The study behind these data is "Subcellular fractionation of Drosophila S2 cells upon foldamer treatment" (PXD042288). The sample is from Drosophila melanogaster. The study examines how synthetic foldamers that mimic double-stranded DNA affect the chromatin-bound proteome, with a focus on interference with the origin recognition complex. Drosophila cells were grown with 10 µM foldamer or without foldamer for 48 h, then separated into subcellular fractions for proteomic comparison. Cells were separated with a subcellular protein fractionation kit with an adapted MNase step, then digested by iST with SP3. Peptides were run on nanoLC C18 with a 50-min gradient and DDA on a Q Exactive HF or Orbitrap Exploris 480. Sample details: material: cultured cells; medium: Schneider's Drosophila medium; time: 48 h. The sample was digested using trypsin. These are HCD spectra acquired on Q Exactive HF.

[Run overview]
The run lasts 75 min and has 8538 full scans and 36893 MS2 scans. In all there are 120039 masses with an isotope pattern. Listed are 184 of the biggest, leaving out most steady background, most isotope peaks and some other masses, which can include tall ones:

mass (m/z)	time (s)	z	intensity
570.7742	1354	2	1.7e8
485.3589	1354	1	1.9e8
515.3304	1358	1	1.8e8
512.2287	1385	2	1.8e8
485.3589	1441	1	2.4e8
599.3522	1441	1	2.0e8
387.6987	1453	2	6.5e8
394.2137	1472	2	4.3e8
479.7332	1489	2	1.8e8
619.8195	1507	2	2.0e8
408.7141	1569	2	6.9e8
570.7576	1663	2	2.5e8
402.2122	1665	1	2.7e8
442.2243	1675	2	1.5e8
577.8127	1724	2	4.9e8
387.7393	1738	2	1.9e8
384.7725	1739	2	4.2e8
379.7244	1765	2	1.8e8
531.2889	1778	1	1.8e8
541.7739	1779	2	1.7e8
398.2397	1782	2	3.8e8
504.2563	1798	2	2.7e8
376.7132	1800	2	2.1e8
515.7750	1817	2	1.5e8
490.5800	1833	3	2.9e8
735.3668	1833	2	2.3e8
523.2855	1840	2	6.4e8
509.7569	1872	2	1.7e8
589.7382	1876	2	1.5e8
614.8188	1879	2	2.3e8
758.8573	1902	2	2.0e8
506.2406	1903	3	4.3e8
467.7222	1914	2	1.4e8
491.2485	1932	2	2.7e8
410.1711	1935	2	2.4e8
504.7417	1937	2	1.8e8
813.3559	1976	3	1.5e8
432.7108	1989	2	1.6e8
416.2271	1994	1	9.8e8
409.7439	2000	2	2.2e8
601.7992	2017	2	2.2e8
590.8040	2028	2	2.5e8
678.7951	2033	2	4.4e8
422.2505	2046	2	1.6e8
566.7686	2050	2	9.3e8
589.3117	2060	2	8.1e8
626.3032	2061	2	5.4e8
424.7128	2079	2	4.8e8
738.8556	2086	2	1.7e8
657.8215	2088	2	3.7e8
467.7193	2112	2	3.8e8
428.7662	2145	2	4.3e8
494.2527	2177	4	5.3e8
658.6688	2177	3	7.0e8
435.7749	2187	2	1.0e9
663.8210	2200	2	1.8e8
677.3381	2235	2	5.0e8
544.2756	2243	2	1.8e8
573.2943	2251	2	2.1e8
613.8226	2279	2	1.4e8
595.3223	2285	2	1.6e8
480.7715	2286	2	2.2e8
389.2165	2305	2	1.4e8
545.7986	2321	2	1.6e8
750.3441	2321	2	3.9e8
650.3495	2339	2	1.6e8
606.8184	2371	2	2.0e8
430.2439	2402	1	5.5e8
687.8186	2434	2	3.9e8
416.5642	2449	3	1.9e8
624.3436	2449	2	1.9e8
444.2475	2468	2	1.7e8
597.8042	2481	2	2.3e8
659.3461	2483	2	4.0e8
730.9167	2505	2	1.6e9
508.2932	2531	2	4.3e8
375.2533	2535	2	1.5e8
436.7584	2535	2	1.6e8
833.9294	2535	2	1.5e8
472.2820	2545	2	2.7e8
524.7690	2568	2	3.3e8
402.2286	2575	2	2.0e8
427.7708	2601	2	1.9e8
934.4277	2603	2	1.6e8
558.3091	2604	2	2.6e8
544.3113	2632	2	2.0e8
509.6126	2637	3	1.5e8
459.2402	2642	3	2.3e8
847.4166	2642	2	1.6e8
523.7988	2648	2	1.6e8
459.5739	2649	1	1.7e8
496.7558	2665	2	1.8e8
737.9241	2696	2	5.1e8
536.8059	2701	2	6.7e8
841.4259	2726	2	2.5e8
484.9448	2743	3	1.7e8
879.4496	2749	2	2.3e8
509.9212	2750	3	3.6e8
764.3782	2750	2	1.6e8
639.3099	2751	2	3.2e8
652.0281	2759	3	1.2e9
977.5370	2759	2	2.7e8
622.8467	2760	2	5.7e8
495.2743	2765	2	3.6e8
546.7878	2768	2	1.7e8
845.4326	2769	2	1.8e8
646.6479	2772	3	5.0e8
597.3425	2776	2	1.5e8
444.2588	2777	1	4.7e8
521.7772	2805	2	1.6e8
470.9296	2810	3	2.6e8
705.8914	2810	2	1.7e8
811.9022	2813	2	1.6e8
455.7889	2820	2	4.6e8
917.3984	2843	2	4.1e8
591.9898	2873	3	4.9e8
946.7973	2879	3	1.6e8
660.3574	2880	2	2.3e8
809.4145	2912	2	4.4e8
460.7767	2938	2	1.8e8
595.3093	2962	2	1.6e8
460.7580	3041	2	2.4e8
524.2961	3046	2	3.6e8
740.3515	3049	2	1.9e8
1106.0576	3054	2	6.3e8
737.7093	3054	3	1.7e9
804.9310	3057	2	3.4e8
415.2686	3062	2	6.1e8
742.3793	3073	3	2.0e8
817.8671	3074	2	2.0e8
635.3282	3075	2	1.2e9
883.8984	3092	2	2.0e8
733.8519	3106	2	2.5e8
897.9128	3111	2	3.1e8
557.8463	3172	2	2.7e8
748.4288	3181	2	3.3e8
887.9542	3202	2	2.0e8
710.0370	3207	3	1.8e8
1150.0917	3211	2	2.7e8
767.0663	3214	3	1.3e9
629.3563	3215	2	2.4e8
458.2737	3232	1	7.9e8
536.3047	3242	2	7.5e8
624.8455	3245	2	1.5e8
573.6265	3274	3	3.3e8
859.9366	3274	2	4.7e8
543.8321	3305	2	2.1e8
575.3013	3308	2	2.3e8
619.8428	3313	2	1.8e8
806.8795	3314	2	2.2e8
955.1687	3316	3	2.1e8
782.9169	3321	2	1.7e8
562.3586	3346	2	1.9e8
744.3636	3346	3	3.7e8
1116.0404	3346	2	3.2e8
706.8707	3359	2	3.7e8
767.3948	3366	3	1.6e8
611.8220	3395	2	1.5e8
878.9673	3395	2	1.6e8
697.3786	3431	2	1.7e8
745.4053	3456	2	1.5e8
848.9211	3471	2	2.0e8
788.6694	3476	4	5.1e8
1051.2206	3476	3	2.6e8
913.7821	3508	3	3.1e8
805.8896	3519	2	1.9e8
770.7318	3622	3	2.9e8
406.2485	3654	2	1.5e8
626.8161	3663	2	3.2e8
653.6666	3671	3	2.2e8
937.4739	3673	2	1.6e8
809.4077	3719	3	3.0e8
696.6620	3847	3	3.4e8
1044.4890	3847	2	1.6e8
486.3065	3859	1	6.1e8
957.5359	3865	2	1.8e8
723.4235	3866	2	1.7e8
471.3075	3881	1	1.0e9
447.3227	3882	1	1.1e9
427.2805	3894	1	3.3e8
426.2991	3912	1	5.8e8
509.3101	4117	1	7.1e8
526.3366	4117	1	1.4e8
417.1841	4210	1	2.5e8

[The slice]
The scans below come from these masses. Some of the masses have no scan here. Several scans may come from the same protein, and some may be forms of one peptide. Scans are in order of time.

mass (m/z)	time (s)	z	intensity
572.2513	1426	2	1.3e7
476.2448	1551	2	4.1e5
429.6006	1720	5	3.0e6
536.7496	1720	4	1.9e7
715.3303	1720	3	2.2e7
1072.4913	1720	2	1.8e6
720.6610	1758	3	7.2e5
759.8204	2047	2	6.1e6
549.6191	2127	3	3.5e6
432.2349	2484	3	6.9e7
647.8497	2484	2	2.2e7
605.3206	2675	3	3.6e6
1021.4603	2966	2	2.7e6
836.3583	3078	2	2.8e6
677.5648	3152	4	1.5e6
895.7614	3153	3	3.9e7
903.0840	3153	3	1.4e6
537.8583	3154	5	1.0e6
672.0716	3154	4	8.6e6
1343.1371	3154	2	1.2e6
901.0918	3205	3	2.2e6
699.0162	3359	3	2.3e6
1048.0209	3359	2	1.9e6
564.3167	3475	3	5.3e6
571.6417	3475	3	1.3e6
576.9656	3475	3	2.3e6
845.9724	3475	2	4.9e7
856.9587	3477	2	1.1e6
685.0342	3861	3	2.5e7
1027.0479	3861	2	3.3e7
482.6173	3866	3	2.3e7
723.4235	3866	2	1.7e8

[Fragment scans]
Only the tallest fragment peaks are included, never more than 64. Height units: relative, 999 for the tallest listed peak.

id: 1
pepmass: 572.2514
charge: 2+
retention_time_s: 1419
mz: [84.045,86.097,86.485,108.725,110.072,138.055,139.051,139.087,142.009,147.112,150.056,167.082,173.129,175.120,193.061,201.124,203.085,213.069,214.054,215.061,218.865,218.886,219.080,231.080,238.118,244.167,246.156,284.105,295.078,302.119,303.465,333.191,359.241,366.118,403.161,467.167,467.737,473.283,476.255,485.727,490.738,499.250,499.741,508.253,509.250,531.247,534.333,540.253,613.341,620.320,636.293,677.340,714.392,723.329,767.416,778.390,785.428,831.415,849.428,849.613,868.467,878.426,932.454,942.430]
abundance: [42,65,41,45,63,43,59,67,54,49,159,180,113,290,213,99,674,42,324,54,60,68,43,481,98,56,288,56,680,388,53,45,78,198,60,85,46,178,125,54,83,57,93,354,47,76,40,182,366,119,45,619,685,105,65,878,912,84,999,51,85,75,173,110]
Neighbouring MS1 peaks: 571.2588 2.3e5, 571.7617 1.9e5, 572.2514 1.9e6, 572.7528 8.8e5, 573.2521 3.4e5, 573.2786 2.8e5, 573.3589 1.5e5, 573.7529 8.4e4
Top hit: MM[Dioxidation]ATGM[Oxidation]NIAR, 0.55 or M[Dioxidation]MATGM[Oxidation]NIAR, 0.35
The fragments leave the site open.
Protein: Pyruvate kinase (Pyk, O62619)
Peak identities, taking the likeliest candidate: 86.10 (Imm-L/I); 175.12 (y1); 246.16 (y2); 295.08 (b2); 359.24 (y3); 366.12 (b3); 467.17 (b4); 473.28 (y4); 540.25 (p-CH4SO++); 613.34 (y6-CH4SO); 620.32 (y5); 677.34 (y6); 714.39 (y7-CH4SO); 778.39 (y7); 785.43 (y8-CH4SO); 831.42 (y8-H2O); 849.43 (y8)

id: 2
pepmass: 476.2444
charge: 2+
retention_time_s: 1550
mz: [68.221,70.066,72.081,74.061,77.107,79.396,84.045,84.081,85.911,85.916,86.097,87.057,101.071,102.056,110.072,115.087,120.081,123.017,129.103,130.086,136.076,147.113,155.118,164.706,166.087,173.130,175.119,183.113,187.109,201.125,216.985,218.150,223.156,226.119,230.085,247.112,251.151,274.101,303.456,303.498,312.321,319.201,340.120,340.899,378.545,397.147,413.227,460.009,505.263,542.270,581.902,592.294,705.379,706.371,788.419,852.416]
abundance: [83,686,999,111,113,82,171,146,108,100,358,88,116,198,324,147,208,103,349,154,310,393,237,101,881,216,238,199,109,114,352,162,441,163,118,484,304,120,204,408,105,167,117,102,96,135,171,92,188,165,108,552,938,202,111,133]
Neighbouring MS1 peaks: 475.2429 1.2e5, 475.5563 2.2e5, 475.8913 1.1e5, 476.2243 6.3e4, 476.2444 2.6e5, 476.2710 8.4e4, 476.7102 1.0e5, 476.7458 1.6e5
Top hit: VM[Oxidation]LSGETAK, 0.99
Protein: Pyruvate kinase (Pyk, O62619)
Peak identities: 72.08 (Imm-V); 74.06 (Imm-T); 84.05 (Imm-E-H2O); 84.08 (Imm-K-NH3); 86.10 (Imm-L/I); 102.06 (Imm-E); 129.10 (y1-H2O); 130.09 (y1-NH3); 147.11 (y1); 183.11 (b2-CH4SO); 201.13 (y2-NH3); 218.15 (y2); 247.11 (b2); 319.20 (y3); 505.26 (y5); 592.29 (y6); 705.38 (y7); 788.42 (y8-CH4SO); 852.42 (y8)

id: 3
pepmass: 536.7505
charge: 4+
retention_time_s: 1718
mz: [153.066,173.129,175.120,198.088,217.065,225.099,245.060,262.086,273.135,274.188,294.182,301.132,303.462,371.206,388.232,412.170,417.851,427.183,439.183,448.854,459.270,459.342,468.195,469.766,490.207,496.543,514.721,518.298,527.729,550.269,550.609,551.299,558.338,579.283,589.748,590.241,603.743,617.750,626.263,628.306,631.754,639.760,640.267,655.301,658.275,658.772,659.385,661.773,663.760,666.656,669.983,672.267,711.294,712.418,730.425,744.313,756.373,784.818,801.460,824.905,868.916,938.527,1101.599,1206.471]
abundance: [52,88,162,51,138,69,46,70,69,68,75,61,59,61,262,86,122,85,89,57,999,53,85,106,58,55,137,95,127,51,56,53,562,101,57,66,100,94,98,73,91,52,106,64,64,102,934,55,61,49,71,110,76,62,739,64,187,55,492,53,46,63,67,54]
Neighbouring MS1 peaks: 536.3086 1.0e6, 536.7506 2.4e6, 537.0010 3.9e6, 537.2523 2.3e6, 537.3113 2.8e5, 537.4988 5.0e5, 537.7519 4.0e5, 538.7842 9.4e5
Top hit: M[Oxidation]NFSHGSHEYHAATVANVR, 0.99
Protein: Pyruvate kinase (Pyk, O62619)
Peak identities: 175.12 (y1); 198.09 (b2-CH4SO); 225.10 (int SH); 245.06 (b2-NH3); 262.09 (b2); 273.14 (int YH-CO); 274.19 (y2); 301.13 (int YH); 371.21 (y3-NH3); 388.23 (y3); 459.27 (y4); 469.77 (y9++); 550.27 (y15+++); 550.61 (y15+++ iso1); 551.30 (y10++); 558.34 (y5); 579.28 (y16+++); 603.74 (b10++); 628.31 (y17+++); 659.39 (y6); 663.76 (b11-NH3++); 672.27 (b11++); 712.42 (y7-H2O); 730.43 (y7); 756.37 (y14++); 784.82 (b14-H2O++); 801.46 (y8); 824.91 (y15++); 938.53 (y9); 1101.60 (y10); 1206.47 (b10)

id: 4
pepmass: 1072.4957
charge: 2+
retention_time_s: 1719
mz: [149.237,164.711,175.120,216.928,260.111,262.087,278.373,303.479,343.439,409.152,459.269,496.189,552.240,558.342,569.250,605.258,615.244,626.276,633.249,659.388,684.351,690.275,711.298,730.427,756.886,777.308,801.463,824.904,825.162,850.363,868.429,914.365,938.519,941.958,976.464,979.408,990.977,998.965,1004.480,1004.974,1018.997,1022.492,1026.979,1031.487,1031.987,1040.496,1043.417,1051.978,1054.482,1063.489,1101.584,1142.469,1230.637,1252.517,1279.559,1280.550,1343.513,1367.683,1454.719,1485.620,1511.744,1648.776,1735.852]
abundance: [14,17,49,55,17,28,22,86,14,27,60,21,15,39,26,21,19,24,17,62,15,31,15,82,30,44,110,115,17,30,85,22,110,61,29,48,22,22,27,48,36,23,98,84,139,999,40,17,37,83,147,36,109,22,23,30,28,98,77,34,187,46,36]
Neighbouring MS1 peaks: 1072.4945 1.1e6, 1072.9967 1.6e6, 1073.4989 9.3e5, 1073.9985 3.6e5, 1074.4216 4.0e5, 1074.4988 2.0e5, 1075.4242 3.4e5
Same neutral mass as scan 3, in a different charge state and at about the same time. Shared peaks include scan 3's y4, y5, y6, y7, y8, y9, y10 and y15++.
Top hit: M[Oxidation]NFSHGSHEYHAATVANVR, 0.99
Protein: Pyruvate kinase (Pyk, O62619)
Peak identities: 175.12 (y1); 262.09 (b2); 409.15 (b3); 459.27 (y4); 496.19 (b4); 558.34 (y5); 569.25 (b5-CH4SO); 615.24 (b5-H2O); 626.28 (b6-CH4SO); 633.25 (b5); 659.39 (y6); 684.35 (y12++); 690.28 (b6); 730.43 (y7); 777.31 (b7); 801.46 (y8); 824.90 (y15++); 850.36 (b8-CH4SO); 868.43 (y16++); 914.37 (b8); 938.52 (y9); 941.96 (y17++); 979.41 (b9-CH4SO); 998.97 (y18++); 1040.50 (p-CH4SO++); 1043.42 (b9); 1063.49 (p-H2O++); 1101.58 (y10); 1142.47 (b10-CH4SO); 1230.64 (y11); 1343.51 (b11); 1367.68 (y12); 1454.72 (y13); 1485.62 (b13); 1511.74 (y14); 1648.78 (y15); 1735.85 (y16)

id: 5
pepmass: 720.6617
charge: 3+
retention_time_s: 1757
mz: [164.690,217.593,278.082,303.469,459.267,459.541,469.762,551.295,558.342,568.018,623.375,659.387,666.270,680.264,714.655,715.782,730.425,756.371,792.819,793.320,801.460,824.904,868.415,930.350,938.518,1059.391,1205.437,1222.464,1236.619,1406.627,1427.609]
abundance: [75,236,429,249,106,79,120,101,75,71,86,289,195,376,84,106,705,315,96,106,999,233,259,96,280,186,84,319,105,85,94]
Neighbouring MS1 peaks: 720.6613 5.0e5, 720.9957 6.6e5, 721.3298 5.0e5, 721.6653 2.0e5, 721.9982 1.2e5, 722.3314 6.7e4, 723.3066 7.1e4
Compared with scan 4, this peptide measures about 15.99 Da heavier. The peaks in common include scan 4's y4, y5, y6, y7, y8, y9, y15++ and y16++. Moved by the same mass: scan 4's b2 to 278.08, b8 to 930.35, b9 to 1059.39.
Top hit: M[Dioxidation]NFSHGSHEYHAATVANVR, 0.85 or another sequence or form, 0.15
Protein: Pyruvate kinase (Pyk, O62619)
Peak identities: 278.08 (b2); 459.27 (y4); 469.76 (y9++); 551.30 (y10++); 558.34 (y5); 659.39 (y6); 680.26 (b11++); 714.66 (p-H2O+++); 715.78 (b12++); 730.43 (y7); 756.37 (y14++); 792.82 (b14-H2O++); 793.32 (b14-NH3++); 801.46 (y8); 824.90 (y15++); 868.42 (y16++); 930.35 (b8); 938.52 (y9); 1059.39 (b9); 1205.44 (b10-NH3); 1222.46 (b10)

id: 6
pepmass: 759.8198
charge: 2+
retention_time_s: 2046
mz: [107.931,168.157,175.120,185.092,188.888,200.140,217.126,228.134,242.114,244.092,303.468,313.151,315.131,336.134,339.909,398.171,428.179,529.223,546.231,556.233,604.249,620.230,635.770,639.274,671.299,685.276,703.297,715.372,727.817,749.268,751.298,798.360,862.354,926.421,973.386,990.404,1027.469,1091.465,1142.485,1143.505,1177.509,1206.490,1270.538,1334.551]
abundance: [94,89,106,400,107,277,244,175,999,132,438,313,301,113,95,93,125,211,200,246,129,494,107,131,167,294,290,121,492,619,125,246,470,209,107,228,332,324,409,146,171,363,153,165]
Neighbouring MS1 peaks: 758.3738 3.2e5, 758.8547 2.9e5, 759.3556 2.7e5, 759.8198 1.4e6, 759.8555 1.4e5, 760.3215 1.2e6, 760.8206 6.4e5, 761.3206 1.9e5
Top hit: [+42.0106]-AAGADTQLEHM[+15.9949]C[+58.0055]R, 0.90
Protein: Pyruvate kinase (Pyk, O62619)
Peak identities: 175.12 (y1); 185.09 (b2); 242.11 (b3); 244.09 (int GAD); 313.15 (b4); 315.13 (int AGAD); 336.13 (y2); 428.18 (b5); 529.22 (b6); 546.23 (y8++); 556.23 (y4-CH4SO); 620.23 (y4); 639.27 (y10++); 671.30 (y12-CH4SO++); 685.28 (y5-CH4SO); 703.30 (y12++); 727.82 (p-CH4SO++); 749.27 (y5); 751.30 (p-NH3++); 798.36 (y6-CH4SO); 862.35 (y6); 926.42 (y7-CH4SO); 973.39 (y7-NH3); 990.40 (y7); 1027.47 (y8-CH4SO); 1091.47 (y8); 1142.49 (y9-CH4SO); 1206.49 (y9); 1334.55 (y11)

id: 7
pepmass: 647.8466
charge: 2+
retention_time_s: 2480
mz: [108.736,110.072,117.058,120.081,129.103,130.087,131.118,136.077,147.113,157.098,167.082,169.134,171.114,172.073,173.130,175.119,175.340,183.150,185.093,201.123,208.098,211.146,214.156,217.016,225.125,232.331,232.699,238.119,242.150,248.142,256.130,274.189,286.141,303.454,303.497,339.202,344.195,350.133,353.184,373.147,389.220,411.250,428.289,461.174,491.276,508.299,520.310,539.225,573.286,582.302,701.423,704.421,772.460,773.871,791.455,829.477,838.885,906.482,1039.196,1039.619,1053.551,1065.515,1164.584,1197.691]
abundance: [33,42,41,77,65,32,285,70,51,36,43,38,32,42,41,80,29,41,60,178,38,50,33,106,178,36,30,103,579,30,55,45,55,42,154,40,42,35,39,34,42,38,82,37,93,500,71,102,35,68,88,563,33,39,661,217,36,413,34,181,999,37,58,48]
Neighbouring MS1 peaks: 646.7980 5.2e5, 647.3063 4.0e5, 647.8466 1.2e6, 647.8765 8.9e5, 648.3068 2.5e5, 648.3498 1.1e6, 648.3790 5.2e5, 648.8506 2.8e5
Top hit: LQFDSPVPHVR, 0.99
Protein: Pyruvate kinase (Pyk, O62619)
Peak identities: 110.07 (Imm-H); 120.08 (Imm-F); 157.10 (int SP-CO); 167.08 (int SP-H2O); 175.12 (y1); 185.09 (int SP); 214.16 (a2); 225.13 (b2-NH3); 242.15 (b2); 274.19 (y2); 389.22 (b3); 411.25 (y3); 491.28 (y4-NH3); 508.30 (y4); 582.30 (y10-H2O++); 704.42 (y6); 791.46 (y7); 906.48 (y8); 1053.55 (y9); 1164.58 (y10-NH3)

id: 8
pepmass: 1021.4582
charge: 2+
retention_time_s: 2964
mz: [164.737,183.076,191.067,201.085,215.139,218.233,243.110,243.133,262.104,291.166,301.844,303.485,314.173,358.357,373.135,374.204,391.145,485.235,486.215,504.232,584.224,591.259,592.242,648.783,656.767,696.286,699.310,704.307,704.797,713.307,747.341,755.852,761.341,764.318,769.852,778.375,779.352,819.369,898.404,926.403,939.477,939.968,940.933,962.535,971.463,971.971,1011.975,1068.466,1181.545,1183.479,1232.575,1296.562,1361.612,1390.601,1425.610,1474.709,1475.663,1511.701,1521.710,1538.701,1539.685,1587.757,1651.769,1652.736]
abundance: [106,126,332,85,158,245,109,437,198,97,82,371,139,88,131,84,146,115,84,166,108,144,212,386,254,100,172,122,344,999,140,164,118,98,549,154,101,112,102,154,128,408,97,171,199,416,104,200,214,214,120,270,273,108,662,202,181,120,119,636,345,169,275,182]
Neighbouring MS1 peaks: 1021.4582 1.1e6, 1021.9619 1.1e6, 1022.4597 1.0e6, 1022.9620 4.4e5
Top hit: IENQQGM[Oxidation]HNLDEIIEAGD, 0.98
Protein: Pyruvate kinase (Pyk, O62619)
Peak identities: 183.08 (int EA-H2O); 191.07 (y2); 201.09 (int EA); 215.14 (a2); 243.11 (int NQ); 243.13 (b2); 262.10 (y3); 314.17 (int IEA); 373.14 (y4-H2O); 391.15 (y4); 485.24 (b4); 486.22 (y5-H2O); 504.23 (y5); 648.78 (b11++); 704.31 (b12-H2O++); 704.80 (b12-NH3++); 713.31 (b12++); 761.34 (b13-NH3++); 769.85 (b13++); 779.35 (y14++); 1068.47 (b9); 1181.55 (b10); 1232.58 (b11-CH4SO); 1296.56 (b11); 1361.61 (b12-CH4SO); 1425.61 (b12); 1538.70 (b13); 1539.69 (y14-H2O); 1651.77 (b14)

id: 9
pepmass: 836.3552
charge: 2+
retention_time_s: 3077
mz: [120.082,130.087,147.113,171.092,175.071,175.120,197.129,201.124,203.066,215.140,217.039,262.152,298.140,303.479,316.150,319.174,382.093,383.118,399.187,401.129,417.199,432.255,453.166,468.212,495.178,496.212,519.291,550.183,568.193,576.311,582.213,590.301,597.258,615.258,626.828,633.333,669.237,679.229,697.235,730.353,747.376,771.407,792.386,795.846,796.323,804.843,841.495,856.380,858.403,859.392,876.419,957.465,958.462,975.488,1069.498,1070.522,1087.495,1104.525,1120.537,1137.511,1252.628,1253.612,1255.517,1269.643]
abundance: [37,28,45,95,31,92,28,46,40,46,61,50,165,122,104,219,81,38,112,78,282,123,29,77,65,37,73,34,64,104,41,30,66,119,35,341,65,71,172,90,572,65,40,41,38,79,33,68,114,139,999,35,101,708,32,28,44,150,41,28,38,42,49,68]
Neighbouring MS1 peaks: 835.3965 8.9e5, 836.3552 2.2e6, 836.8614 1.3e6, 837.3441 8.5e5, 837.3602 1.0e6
Top hit: DSLTC[+47.9847]EVENGGSLGSR, 0.40 or another sequence or form, 0.60
Protein: Pyruvate kinase (Pyk, O62619), if the peptide is right
Peak identities: 175.07 (a2); 175.12 (y1); 197.13 (int LT-H2O); 201.12 (int SL); 203.07 (b2); 215.14 (int LT); 262.15 (y2); 298.14 (b3-H2O); 316.15 (b3); 319.17 (y3); 382.09 (int TC[+47.9847]E); 399.19 (b4-H2O); 417.20 (b4); 432.26 (y4); 453.17 (int SLTC[+47.9847]); 495.18 (int LTC[+47.9847]E); 519.29 (y5); 550.18 (b5-H2O); 568.19 (b5); 576.31 (y6); 633.33 (y7); 669.24 (a6); 679.23 (b6-H2O); 697.24 (b6); 730.35 (y8-NH3); 747.38 (y8); 858.40 (y9-H2O); 859.39 (y9-NH3); 876.42 (y9); 958.46 (y10-NH3); 975.49 (y10); 1087.50 (y11-NH3); 1104.53 (y11); 1255.52 (y12)

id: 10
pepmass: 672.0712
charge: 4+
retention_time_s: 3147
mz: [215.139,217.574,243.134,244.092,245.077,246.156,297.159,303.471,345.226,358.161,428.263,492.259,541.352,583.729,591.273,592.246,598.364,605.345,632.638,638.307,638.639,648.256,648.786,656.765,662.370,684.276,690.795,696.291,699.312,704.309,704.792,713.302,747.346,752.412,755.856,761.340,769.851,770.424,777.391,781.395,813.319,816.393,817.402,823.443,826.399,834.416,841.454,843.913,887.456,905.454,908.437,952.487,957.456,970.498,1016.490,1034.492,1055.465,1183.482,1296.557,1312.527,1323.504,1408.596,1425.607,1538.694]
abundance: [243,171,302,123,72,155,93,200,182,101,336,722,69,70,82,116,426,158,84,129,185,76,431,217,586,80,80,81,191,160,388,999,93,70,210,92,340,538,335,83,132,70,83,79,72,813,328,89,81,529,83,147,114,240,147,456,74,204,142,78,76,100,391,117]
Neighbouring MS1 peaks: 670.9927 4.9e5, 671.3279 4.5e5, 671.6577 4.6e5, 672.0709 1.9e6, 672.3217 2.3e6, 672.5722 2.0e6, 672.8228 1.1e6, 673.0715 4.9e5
Against scan 8, the neutral mass is about 643.35 Da heavier. The peaks in common include that scan's b2, b11, b11++, b12, b12++, b13 and b13++. Shifted by that mass: that scan's y2 to 834.42 (y8 here), y3 to 905.45 (y9 here), y4 to 1034.49 (y10 here).
Top hit: IENQQGM[Oxidation]HNLDEIIEAGDGIM[Oxidation]VAR, 0.99
Protein: Pyruvate kinase (Pyk, O62619)
Peak identities: 215.14 (a2); 243.13 (b2); 244.09 (int EN); 245.08 (int DE); 246.16 (y2); 345.23 (y3); 358.16 (int LDE); 428.26 (y4-CH4SO); 492.26 (y4); 591.27 (b10++); 598.36 (y6-CH4SO); 605.35 (y5); 648.79 (b11++); 662.37 (y6); 704.31 (b12-H2O++); 704.79 (b12-NH3++); 713.30 (b12++); 761.34 (b13-NH3++); 769.85 (b13++); 777.39 (y7); 826.40 (b14++); 834.42 (y8); 841.45 (y9-CH4SO); 905.45 (y9); 970.50 (y10-CH4SO); 1016.49 (y10-H2O); 1034.49 (y10); 1296.56 (b11); 1425.61 (b12); 1538.69 (b13)

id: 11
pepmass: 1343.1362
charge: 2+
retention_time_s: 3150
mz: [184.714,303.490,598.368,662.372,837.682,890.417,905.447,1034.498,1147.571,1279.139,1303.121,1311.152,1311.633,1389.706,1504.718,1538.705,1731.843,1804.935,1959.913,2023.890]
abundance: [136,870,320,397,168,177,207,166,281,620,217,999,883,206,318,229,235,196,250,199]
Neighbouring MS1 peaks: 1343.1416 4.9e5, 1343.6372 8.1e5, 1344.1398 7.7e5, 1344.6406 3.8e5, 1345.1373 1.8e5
The same neutral mass as scan 10, in a different charge state and at about the same time. The peaks in common include that scan's b13, y6, y9 and y10.
Top hit: IENQQGM[Oxidation]HNLDEIIEAGDGIM[Oxidation]VAR, 0.90
Protein: Pyruvate kinase (Pyk, O62619)
Peak identities: 598.37 (y6-CH4SO); 662.37 (y6); 905.45 (y9); 1034.50 (y10); 1147.57 (y11); 1389.71 (y13); 1504.72 (y14); 1538.71 (b13); 1731.84 (y16); 2023.89 (b18)

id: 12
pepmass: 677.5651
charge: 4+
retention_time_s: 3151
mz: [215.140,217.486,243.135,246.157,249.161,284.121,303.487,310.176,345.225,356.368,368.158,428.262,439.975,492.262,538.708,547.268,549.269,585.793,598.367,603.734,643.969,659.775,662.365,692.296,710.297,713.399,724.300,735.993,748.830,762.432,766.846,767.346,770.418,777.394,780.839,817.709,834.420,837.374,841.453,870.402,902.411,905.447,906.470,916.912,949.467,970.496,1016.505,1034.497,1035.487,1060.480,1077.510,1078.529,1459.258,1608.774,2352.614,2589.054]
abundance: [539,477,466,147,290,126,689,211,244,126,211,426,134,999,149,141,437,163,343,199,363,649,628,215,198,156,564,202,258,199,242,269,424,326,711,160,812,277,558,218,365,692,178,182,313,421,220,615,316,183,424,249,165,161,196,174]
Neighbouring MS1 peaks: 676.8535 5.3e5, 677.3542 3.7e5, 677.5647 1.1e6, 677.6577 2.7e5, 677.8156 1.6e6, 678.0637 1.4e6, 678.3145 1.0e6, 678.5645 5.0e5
Relative to scan 11, the neutral mass is about 21.97 Da heavier. Shared peaks include that scan's y6, y9 and y10.
Top hit: IENQQGMHNLDEIIEAGDGIM[Oxidation]VAR plus a potassium ion in place of a proton (+37.956 Da), site not determined, 0.90
Protein: Pyruvate kinase (Pyk, O62619)
Peak identities: 215.14 (a2); 243.14 (b2); 246.16 (y2); 345.23 (y3); 428.26 (y4-CH4SO); 492.26 (y4); 598.37 (y6-CH4SO); 659.78 (b11++); 662.37 (y6); 713.40 (y7-CH4SO); 724.30 (b12++); 770.42 (y8-CH4SO); 777.39 (y7); 780.84 (b13++); 834.42 (y8); 837.37 (b14++); 841.45 (y9-CH4SO); 905.45 (y9); 970.50 (y10-CH4SO); 1034.50 (y10)

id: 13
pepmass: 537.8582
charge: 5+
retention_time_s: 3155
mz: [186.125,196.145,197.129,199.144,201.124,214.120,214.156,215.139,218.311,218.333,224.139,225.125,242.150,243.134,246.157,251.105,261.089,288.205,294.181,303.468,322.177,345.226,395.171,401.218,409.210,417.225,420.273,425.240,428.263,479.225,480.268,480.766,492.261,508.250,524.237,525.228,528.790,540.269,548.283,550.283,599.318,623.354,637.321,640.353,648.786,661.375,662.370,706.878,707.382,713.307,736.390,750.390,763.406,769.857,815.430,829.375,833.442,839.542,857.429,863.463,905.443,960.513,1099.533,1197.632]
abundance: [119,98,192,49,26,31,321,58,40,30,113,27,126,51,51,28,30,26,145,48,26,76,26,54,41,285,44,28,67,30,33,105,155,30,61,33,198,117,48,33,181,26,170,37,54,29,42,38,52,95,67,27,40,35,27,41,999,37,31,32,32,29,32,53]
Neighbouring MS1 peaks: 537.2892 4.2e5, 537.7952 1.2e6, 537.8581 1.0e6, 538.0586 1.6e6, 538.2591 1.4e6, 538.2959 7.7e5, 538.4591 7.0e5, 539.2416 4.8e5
Same neutral mass as scan 10, at another charge and at about the same time. The peaks in common include scan 10's b11++, b12++, b13++, y2, y3, y4, y6 and y9.
Top hit: IENQQGM[Oxidation]HNLDEIIEAGDGIM[Oxidation]VAR, 0.90
Protein: Pyruvate kinase (Pyk, O62619)
Peak identities: 215.14 (a2); 225.13 (b2-H2O); 243.13 (b2); 246.16 (y2); 345.23 (y3); 428.26 (y4-CH4SO); 492.26 (y4); 648.79 (b11++); 662.37 (y6); 713.31 (b12++); 769.86 (b13++); 857.43 (y16-H2O++); 905.44 (y9)

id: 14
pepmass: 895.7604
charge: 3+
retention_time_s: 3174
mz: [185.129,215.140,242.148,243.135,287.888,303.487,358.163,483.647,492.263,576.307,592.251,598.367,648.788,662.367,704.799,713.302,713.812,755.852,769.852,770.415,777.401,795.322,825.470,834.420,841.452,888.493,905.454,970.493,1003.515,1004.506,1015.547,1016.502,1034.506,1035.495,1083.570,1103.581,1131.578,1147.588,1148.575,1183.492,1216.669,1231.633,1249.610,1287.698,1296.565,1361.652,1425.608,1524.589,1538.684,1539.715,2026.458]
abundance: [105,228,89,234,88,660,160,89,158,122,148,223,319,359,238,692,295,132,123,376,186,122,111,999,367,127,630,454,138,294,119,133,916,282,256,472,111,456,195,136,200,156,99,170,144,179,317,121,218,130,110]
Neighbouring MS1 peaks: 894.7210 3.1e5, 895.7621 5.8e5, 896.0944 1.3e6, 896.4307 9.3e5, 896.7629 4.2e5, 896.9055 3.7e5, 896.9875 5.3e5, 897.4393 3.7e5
Same neutral mass as scan 11, in a different charge state and at about the same time. The peaks in common include scan 11's b13, y6, y9, y10 and y11.
Top hit: IENQQGM[Oxidation]HNLDEIIEAGDGIM[Oxidation]VAR, 0.90
Protein: Pyruvate kinase (Pyk, O62619)
Peak identities: 215.14 (a2); 243.14 (b2); 358.16 (int LDE); 492.26 (y4); 598.37 (y6-CH4SO); 648.79 (b11++); 662.37 (y6); 704.80 (b12-NH3++); 713.30 (b12++); 769.85 (b13++); 770.42 (y8-CH4SO); 777.40 (y7); 834.42 (y8); 841.45 (y9-CH4SO); 905.45 (y9); 970.49 (y10-CH4SO); 1016.50 (y10-H2O); 1034.51 (y10); 1147.59 (y11); 1296.57 (b11); 1425.61 (b12); 1538.68 (b13)
Another precursor seems to contribute: VYELALGGTAVGTGLNTR (2+, m/z 896.49): 576.31 (b5); 888.49 (y9); 1103.58 (y12); 1216.67 (y13); 1287.70 (y14)

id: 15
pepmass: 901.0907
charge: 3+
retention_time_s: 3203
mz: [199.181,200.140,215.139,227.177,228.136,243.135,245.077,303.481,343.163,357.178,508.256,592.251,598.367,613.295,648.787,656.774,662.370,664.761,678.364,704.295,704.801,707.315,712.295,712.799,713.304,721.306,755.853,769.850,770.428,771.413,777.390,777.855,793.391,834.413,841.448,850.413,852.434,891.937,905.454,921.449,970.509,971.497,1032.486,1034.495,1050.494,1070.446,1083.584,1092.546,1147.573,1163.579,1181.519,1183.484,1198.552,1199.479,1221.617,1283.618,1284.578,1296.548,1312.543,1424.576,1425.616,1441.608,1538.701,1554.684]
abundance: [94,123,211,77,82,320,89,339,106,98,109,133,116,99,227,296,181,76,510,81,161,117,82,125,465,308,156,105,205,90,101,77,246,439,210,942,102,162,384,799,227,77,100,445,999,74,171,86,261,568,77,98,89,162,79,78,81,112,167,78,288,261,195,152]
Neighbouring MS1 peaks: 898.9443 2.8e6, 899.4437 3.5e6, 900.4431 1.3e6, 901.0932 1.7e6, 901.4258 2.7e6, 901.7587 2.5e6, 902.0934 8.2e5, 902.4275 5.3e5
Relative to scan 14, the neutral mass is about 15.99 Da heavier. Shared peaks include scan 14's b2, b11++, b12, b12++, b13 and b13++. Shifted by that mass: that scan's y4 to 508.26, y6 to 678.36, y7 to 793.39, y8 to 850.41, y9 to 921.45.
Top hit: IENQQGM[Oxidation]HNLDEIIEAGDGIM[Dioxidation]VAR, 0.80 or another sequence or form, 0.20
Protein: Pyruvate kinase (Pyk, O62619), if the peptide is right
Peak identities: 199.18 (int II-CO); 200.14 (int NL-CO); 215.14 (a2); 227.18 (int II); 228.14 (int NL); 243.14 (b2); 245.08 (int DE); 343.16 (int NLD); 357.18 (b3); 508.26 (y4); 613.30 (b5); 648.79 (b11++); 678.36 (y6); 704.80 (b12-NH3++); 713.30 (b12++); 769.85 (b13++); 793.39 (y7); 850.41 (y8); 921.45 (y9); 1032.49 (y10-H2O); 1050.49 (y10); 1163.58 (y11); 1425.62 (b12); 1538.70 (b13)

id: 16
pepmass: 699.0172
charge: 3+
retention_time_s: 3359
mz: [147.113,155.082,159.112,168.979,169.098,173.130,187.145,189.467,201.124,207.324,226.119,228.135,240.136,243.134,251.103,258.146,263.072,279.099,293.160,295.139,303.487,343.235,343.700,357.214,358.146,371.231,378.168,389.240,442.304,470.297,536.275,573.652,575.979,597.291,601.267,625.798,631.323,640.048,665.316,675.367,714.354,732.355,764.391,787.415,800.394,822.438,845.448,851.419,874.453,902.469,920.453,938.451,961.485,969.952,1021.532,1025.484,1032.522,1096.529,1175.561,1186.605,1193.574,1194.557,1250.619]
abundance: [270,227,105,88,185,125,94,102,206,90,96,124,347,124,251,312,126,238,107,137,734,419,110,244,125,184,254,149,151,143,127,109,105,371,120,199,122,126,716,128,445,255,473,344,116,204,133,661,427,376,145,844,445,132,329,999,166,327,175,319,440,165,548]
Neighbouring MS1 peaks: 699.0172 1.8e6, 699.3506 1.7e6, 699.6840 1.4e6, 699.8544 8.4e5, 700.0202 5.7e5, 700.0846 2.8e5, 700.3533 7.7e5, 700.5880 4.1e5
Top hit: LSGIVC[+58.0055]TIGPASSSVEM[+15.9949]LEK, 0.90
Protein: Pyruvate kinase (Pyk, O62619)
Peak identities: 147.11 (y1); 155.08 (int GP); 169.10 (int PA); 173.13 (a2); 201.12 (b2); 226.12 (int GPA); 240.14 (b3-H2O); 243.13 (int LE); 258.15 (b3); 263.07 (int C[+58.0055]T); 343.24 (a4); 357.21 (int SGIV); 371.23 (b4); 389.24 (y3); 442.30 (a5); 470.30 (b5); 536.28 (y4); 597.29 (y11++); 625.80 (y12++); 631.32 (b6); 665.32 (y5); 714.35 (b7-H2O); 732.36 (b7); 764.39 (y6); 845.45 (b8); 851.42 (y7); 874.45 (y8-CH4SO); 902.47 (b9); 920.45 (y8-H2O); 938.45 (y8); 961.49 (y9-CH4SO); 1025.48 (y9); 1032.52 (y10-CH4SO); 1096.53 (y10); 1175.56 (y11-H2O); 1186.61 (y12-CH4SO); 1193.57 (y11)
Another precursor seems to contribute: DYVAQFEASALGK (2+, m/z 699.85): 279.10 (b2); 378.17 (b3); 675.37 (y7); 822.44 (y8); 1021.53 (y10)

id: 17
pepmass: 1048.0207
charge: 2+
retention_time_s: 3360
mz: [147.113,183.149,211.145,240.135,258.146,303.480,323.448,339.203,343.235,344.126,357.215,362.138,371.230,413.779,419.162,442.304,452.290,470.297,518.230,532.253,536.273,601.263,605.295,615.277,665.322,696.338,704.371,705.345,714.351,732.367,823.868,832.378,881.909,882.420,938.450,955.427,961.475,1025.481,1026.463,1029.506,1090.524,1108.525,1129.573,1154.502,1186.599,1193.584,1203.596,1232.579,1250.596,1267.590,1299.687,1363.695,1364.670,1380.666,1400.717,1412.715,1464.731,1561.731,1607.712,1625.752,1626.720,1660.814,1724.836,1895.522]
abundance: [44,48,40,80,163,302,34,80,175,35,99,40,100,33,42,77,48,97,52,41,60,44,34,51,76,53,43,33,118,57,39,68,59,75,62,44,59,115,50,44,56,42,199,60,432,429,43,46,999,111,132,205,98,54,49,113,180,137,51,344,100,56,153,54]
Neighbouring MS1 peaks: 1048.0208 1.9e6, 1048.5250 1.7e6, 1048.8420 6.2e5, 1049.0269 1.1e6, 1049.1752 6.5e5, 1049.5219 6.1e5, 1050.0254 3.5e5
The same neutral mass as scan 16, in a different charge state and at about the same time. The peaks in common include that scan's b5, b7, y1, y4, y5, y8, y9 and y11.
Top hit: LSGIVC[+58.0055]TIGPASSSVEM[+15.9949]LEK, 0.90
Protein: Pyruvate kinase (Pyk, O62619)
Peak identities: 147.11 (y1); 240.14 (b3-H2O); 258.15 (b3); 339.20 (int IGPA); 343.24 (a4); 344.13 (int VC[+58.0055]T-H2O); 357.22 (int SGIV); 362.14 (int VC[+58.0055]T); 371.23 (b4); 442.30 (a5); 452.29 (b5-H2O); 470.30 (b5); 536.27 (y4); 665.32 (y5); 704.37 (a7); 714.35 (b7-H2O); 732.37 (b7); 938.45 (y8); 1025.48 (y9); 1129.57 (y11-CH4SO); 1186.60 (y12-CH4SO); 1193.58 (y11); 1232.58 (y12-H2O); 1250.60 (y12); 1299.69 (y13-CH4SO); 1363.70 (y13); 1412.72 (b15-H2O); 1464.73 (y14); 1607.71 (y15-H2O); 1625.75 (y15); 1660.81 (y16-CH4SO); 1724.84 (y16)

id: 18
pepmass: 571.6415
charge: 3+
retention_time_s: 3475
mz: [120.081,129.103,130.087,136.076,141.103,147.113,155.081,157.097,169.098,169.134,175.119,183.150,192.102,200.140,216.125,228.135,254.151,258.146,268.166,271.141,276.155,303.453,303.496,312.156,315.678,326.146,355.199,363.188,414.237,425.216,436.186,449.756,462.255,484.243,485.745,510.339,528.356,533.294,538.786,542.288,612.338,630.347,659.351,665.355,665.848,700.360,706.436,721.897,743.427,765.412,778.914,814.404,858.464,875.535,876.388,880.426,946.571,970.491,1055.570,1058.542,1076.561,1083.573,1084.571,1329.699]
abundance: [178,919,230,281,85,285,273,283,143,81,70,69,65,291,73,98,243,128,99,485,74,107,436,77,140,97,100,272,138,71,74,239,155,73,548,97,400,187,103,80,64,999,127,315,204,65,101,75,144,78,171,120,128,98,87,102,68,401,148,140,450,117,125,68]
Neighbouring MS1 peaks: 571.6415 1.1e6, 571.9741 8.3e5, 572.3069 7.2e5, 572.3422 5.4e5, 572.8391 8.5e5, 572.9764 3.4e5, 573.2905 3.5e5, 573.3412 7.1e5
Top hit: GVNLPGVPVDLPAVSEK with a sodium ion in place of a proton (+21.982 Da); the site is not settled, 0.90
Protein: Pyruvate kinase (Pyk, O62619)
Peak identities: 129.10 (a2); 130.09 (y1-NH3); 141.10 (int PA-CO); 147.11 (y1); 155.08 (int PG); 157.10 (b2); 169.10 (int PA); 200.14 (int NL-CO); 228.14 (int NL); 254.15 (int PGV); 258.15 (y2-H2O); 268.17 (int LPG); 271.14 (b3); 276.16 (y2); 315.68 (y6++); 355.20 (int PAVS); 363.19 (y3); 462.26 (y4); 484.24 (int PAVSE); 533.29 (y5); 538.79 (y10++); 612.34 (y6-H2O); 630.35 (y6); 665.36 (y13++); 721.90 (y14++); 743.43 (y7); 778.91 (y15++); 880.43 (y8); 970.49 (b10); 1058.54 (y10-H2O); 1076.56 (y10); 1083.57 (b11); 1084.57 (b11 iso1); 1329.70 (y13)

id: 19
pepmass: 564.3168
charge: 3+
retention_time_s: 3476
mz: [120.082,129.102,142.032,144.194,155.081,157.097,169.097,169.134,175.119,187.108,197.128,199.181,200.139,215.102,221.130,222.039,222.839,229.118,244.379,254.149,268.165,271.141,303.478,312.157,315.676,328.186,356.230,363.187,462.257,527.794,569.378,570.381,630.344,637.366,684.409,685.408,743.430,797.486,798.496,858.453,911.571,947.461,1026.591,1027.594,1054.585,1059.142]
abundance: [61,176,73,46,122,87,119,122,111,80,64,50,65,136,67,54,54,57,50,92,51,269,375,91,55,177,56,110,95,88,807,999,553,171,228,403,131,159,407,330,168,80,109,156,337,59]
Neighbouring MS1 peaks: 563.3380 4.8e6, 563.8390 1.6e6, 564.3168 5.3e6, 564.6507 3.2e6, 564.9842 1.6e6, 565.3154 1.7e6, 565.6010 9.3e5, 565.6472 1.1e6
Relative to scan 18, the neutral mass is about 21.97 Da lighter. The peaks in common include scan 18's b2, b3, y3, y4, y6, y6++ and y7. Shifted by that mass, divided by the ion's charge: that scan's y8 to 858.45, y10 to 1054.59, y10++ to 527.79.
Top hit: GVNLPGVPVDLPAVSEK, 0.99
Protein: Pyruvate kinase (Pyk, O62619)
Peak identities: 129.10 (a2); 157.10 (b2); 254.15 (int PGV); 268.17 (int LPG); 271.14 (b3); 312.16 (int PVD); 315.68 (y6++); 328.19 (int VDL); 363.19 (y3); 462.26 (y4); 527.79 (y10++); 630.34 (y6); 637.37 (b7); 743.43 (y7); 858.45 (y8); 1054.59 (y10)

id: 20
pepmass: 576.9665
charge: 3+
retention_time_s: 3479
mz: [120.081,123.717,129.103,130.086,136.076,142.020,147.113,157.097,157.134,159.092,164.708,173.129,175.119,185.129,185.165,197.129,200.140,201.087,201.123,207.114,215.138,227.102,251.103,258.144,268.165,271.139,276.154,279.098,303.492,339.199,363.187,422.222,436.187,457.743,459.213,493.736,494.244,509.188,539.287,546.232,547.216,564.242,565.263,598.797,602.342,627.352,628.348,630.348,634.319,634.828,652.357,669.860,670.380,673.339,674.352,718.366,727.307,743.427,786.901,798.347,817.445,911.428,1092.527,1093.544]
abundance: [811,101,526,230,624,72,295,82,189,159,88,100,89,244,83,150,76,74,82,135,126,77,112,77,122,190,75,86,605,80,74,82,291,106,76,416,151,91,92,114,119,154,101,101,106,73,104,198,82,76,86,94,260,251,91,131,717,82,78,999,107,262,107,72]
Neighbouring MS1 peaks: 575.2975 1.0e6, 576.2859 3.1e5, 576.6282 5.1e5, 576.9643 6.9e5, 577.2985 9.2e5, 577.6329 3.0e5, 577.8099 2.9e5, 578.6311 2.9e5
Compared with scan 19, this peptide measures about 37.95 Da heavier. The peaks in common include scan 19's b2, b3, y3, y6 and y7. Moved by the same mass: scan 19's y10 to 1092.53.
Top hit: GVNLPGVPVDLPAVSEK plus a calcium ion in place of two protons (+37.947 Da), site not determined, 0.90
Protein: Pyruvate kinase (Pyk, O62619)
Peak identities: 129.10 (a2); 130.09 (y1-NH3); 147.11 (y1); 157.10 (b2); 258.14 (y2-H2O); 271.14 (b3); 276.15 (y2); 363.19 (y3); 630.35 (y6); 673.34 (y13++); 743.43 (y7); 786.90 (y15++); 1092.53 (y10)

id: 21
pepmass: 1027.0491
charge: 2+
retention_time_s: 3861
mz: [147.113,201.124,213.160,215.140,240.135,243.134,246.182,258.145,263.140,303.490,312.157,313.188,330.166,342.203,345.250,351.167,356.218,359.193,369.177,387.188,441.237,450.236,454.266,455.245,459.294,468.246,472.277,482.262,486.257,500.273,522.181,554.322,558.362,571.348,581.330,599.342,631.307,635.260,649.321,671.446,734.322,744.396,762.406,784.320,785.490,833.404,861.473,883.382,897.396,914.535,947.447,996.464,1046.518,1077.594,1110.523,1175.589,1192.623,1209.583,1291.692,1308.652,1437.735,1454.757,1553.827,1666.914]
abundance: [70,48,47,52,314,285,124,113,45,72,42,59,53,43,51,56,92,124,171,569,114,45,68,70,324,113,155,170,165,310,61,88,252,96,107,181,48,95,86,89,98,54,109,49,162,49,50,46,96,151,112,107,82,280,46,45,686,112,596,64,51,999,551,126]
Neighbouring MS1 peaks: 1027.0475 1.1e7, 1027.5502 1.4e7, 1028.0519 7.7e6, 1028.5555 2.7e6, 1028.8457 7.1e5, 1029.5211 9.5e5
Top hit: GSLEIVYVDYENIVNVVK, 0.99
Protein: Pyruvate kinase (Pyk, O62619)
Peak identities: 147.11 (y1); 201.12 (int SL); 213.16 (int IV); 215.14 (int LE-CO); 240.14 (b3-H2O); 243.13 (int LE); 246.18 (y2); 258.15 (b3); 263.14 (int VY); 312.16 (int SLE-H2O); 313.19 (int VNV); 330.17 (int SLE); 342.20 (int EIV); 345.25 (y3); 356.22 (int LEI); 359.19 (a4); 369.18 (b4-H2O); 387.19 (b4); 459.29 (y4); 472.28 (a5); 482.26 (b5-H2O); 500.27 (b5); 522.18 (int DYEN); 558.36 (y5); 571.35 (a6); 581.33 (b6-H2O); 599.34 (b6); 671.45 (y6); 744.40 (b7-H2O); 762.41 (b7); 785.49 (y7); 861.47 (b8); 914.54 (y8); 1077.59 (y9); 1175.59 (y10-NH3); 1192.62 (y10); 1291.69 (y11); 1437.74 (y12-NH3); 1454.76 (y12); 1553.83 (y13); 1666.91 (y14)

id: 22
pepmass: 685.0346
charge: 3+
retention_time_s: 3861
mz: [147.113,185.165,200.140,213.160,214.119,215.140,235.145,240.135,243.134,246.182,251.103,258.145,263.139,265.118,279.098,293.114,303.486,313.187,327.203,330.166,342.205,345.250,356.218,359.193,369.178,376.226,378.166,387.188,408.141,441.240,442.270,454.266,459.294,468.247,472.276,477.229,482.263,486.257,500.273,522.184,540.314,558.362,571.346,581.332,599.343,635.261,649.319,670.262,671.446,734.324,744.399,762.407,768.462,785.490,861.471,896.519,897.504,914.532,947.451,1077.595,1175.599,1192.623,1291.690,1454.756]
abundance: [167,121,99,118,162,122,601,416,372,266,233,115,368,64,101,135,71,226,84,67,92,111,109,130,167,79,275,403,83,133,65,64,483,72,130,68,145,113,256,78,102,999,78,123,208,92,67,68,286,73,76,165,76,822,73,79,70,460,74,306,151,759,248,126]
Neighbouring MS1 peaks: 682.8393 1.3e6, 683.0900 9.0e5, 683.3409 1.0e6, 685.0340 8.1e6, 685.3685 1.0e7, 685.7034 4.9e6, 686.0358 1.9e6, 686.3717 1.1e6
The same neutral mass as scan 21, at another charge and at about the same time. Shared peaks include that scan's y5, y6, y7, y8, y9, y10, y11 and y12.
Top hit: GSLEIVYVDYENIVNVVK, 0.99
Protein: Pyruvate kinase (Pyk, O62619)
Peak identities: 147.11 (y1); 185.17 (int IV-CO); 213.16 (int IV); 214.12 (int VN); 215.14 (int LE-CO); 235.15 (int VY-CO); 240.14 (b3-H2O); 243.13 (int LE); 246.18 (y2); 251.10 (int DY-CO); 258.15 (b3); 263.14 (int VY); 265.12 (int YE-CO); 279.10 (int DY); 293.11 (int YE); 313.19 (int VNV); 327.20 (int NIV); 330.17 (int SLE); 342.21 (int EIV); 345.25 (y3); 356.22 (int LEI); 359.19 (a4); 369.18 (b4-H2O); 376.23 (int IVY); 378.17 (int YVD); 387.19 (b4); 408.14 (int DYE); 442.27 (y4-NH3); 459.29 (y4); 472.28 (a5); 482.26 (b5-H2O); 500.27 (b5); 522.18 (int DYEN); 558.36 (y5); 571.35 (a6); 581.33 (b6-H2O); 599.34 (b6); 671.45 (y6); 744.40 (b7-H2O); 762.41 (b7); 768.46 (y7-NH3); 785.49 (y7); 861.47 (b8); 896.52 (y8-H2O); 897.50 (y8-NH3); 914.53 (y8); 1077.60 (y9); 1175.60 (y10-NH3); 1192.62 (y10); 1291.69 (y11); 1454.76 (y12)

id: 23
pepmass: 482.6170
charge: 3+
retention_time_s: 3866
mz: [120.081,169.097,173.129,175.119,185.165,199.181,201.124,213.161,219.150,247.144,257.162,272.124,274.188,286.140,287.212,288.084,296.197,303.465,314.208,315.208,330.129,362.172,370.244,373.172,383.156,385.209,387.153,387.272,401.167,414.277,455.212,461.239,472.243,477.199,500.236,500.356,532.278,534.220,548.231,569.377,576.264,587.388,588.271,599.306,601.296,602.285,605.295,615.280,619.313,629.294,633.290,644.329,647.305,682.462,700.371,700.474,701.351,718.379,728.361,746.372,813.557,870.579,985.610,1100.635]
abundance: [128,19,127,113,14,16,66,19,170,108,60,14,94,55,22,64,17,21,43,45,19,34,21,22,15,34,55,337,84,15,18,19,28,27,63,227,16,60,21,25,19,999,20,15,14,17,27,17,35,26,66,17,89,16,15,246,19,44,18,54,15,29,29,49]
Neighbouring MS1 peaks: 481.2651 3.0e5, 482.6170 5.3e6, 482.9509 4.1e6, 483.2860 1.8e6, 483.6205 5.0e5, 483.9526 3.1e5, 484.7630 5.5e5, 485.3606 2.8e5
Top hit: VFVDDGLISLIVR, 0.99
Protein: Pyruvate kinase (Pyk, O62619)
Peak identities: 120.08 (Imm-F); 173.13 (int IS-CO); 175.12 (y1); 185.17 (int IV-CO); 201.12 (int IS); 213.16 (int IV); 219.15 (a2); 247.14 (b2); 257.16 (y2-NH3); 274.19 (y2); 286.14 (int DGL); 288.08 (int DDG); 296.20 (int LIS-H2O); 314.21 (int LIS); 330.13 (int VDD); 362.17 (int FVD); 370.24 (y3-NH3); 387.15 (int VDDG); 387.27 (y3); 401.17 (int DDGL); 461.24 (b4); 477.20 (int FVDD); 500.36 (y4); 569.38 (y5-H2O); 576.26 (b5); 587.39 (y5); 605.30 (a6); 615.28 (b6-H2O); 633.29 (b6); 682.46 (y6-H2O); 700.47 (y6); 718.38 (a7); 728.36 (b7-H2O); 746.37 (b7); 813.56 (y7); 870.58 (y8); 985.61 (y9); 1100.64 (y10)

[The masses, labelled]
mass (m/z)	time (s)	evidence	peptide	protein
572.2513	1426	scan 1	MM[Dioxidation]ATGM[Oxidation]NIAR (site uncertain)	Pyk
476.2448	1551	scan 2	VM[Oxidation]LSGETAK	Pyk
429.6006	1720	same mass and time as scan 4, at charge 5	M[Oxidation]NFSHGSHEYHAATVANVR	Pyk
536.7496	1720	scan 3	M[Oxidation]NFSHGSHEYHAATVANVR	Pyk
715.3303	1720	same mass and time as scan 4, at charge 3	M[Oxidation]NFSHGSHEYHAATVANVR	Pyk
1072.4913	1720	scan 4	M[Oxidation]NFSHGSHEYHAATVANVR	Pyk
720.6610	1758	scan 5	M[Dioxidation]NFSHGSHEYHAATVANVR	Pyk
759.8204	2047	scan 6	[+42.0106]-AAGADTQLEHM[+15.9949]C[+58.0055]R	Pyk
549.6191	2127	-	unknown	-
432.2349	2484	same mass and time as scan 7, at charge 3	LQFDSPVPHVR	Pyk
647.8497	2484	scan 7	LQFDSPVPHVR	Pyk
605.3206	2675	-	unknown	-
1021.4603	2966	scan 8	IENQQGM[Oxidation]HNLDEIIEAGD	Pyk
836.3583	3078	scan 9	DSLTC[+47.9847]EVENGGSLGSR (only a guess)	Pyk, if the peptide is right
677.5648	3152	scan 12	IENQQGMHNLDEIIEAGDGIM[Oxidation]VAR + a potassium ion in place of a proton (+37.956 Da) (site open)	Pyk
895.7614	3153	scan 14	IENQQGM[Oxidation]HNLDEIIEAGDGIM[Oxidation]VAR	Pyk
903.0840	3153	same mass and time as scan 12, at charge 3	IENQQGMHNLDEIIEAGDGIM[Oxidation]VAR with a potassium ion in place of a proton (+37.956 Da) (unlocalised)	Pyk
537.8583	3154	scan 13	IENQQGM[Oxidation]HNLDEIIEAGDGIM[Oxidation]VAR	Pyk
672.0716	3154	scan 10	IENQQGM[Oxidation]HNLDEIIEAGDGIM[Oxidation]VAR	Pyk
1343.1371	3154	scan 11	IENQQGM[Oxidation]HNLDEIIEAGDGIM[Oxidation]VAR	Pyk
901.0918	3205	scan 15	IENQQGM[Oxidation]HNLDEIIEAGDGIM[Dioxidation]VAR (uncertain)	Pyk, if the peptide is right
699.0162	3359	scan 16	LSGIVC[+58.0055]TIGPASSSVEM[+15.9949]LEK	Pyk
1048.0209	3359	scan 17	LSGIVC[+58.0055]TIGPASSSVEM[+15.9949]LEK	Pyk
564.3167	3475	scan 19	GVNLPGVPVDLPAVSEK	Pyk
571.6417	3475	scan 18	GVNLPGVPVDLPAVSEK, carrying a sodium ion in place of a proton (+21.982 Da) at an undetermined site	Pyk
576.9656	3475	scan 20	GVNLPGVPVDLPAVSEK with a calcium ion in place of two protons (+37.947 Da) (unlocalised)	Pyk
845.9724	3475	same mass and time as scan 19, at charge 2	GVNLPGVPVDLPAVSEK	Pyk
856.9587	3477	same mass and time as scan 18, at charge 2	GVNLPGVPVDLPAVSEK and a sodium ion in place of a proton (+21.982 Da), position not fixed by the fragments	Pyk
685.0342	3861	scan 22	GSLEIVYVDYENIVNVVK	Pyk
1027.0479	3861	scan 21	GSLEIVYVDYENIVNVVK	Pyk
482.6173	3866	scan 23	VFVDDGLISLIVR	Pyk
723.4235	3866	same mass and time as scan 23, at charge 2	VFVDDGLISLIVR	Pyk

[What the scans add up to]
- Scans 1, 2, 3, 4, 5, 6, 7, 8, 10, 11, 12, 13, 14, 16, 17, 18, 19, 20, 21, 22 and 23: 11 peptides of Pyruvate kinase (Pyk, O62619). These scans cover residues 23-95, 155-172, 177-189, 211-227, 274-297 and 362-370 of its 533 residues. Scans 9 and 15 may belong here too.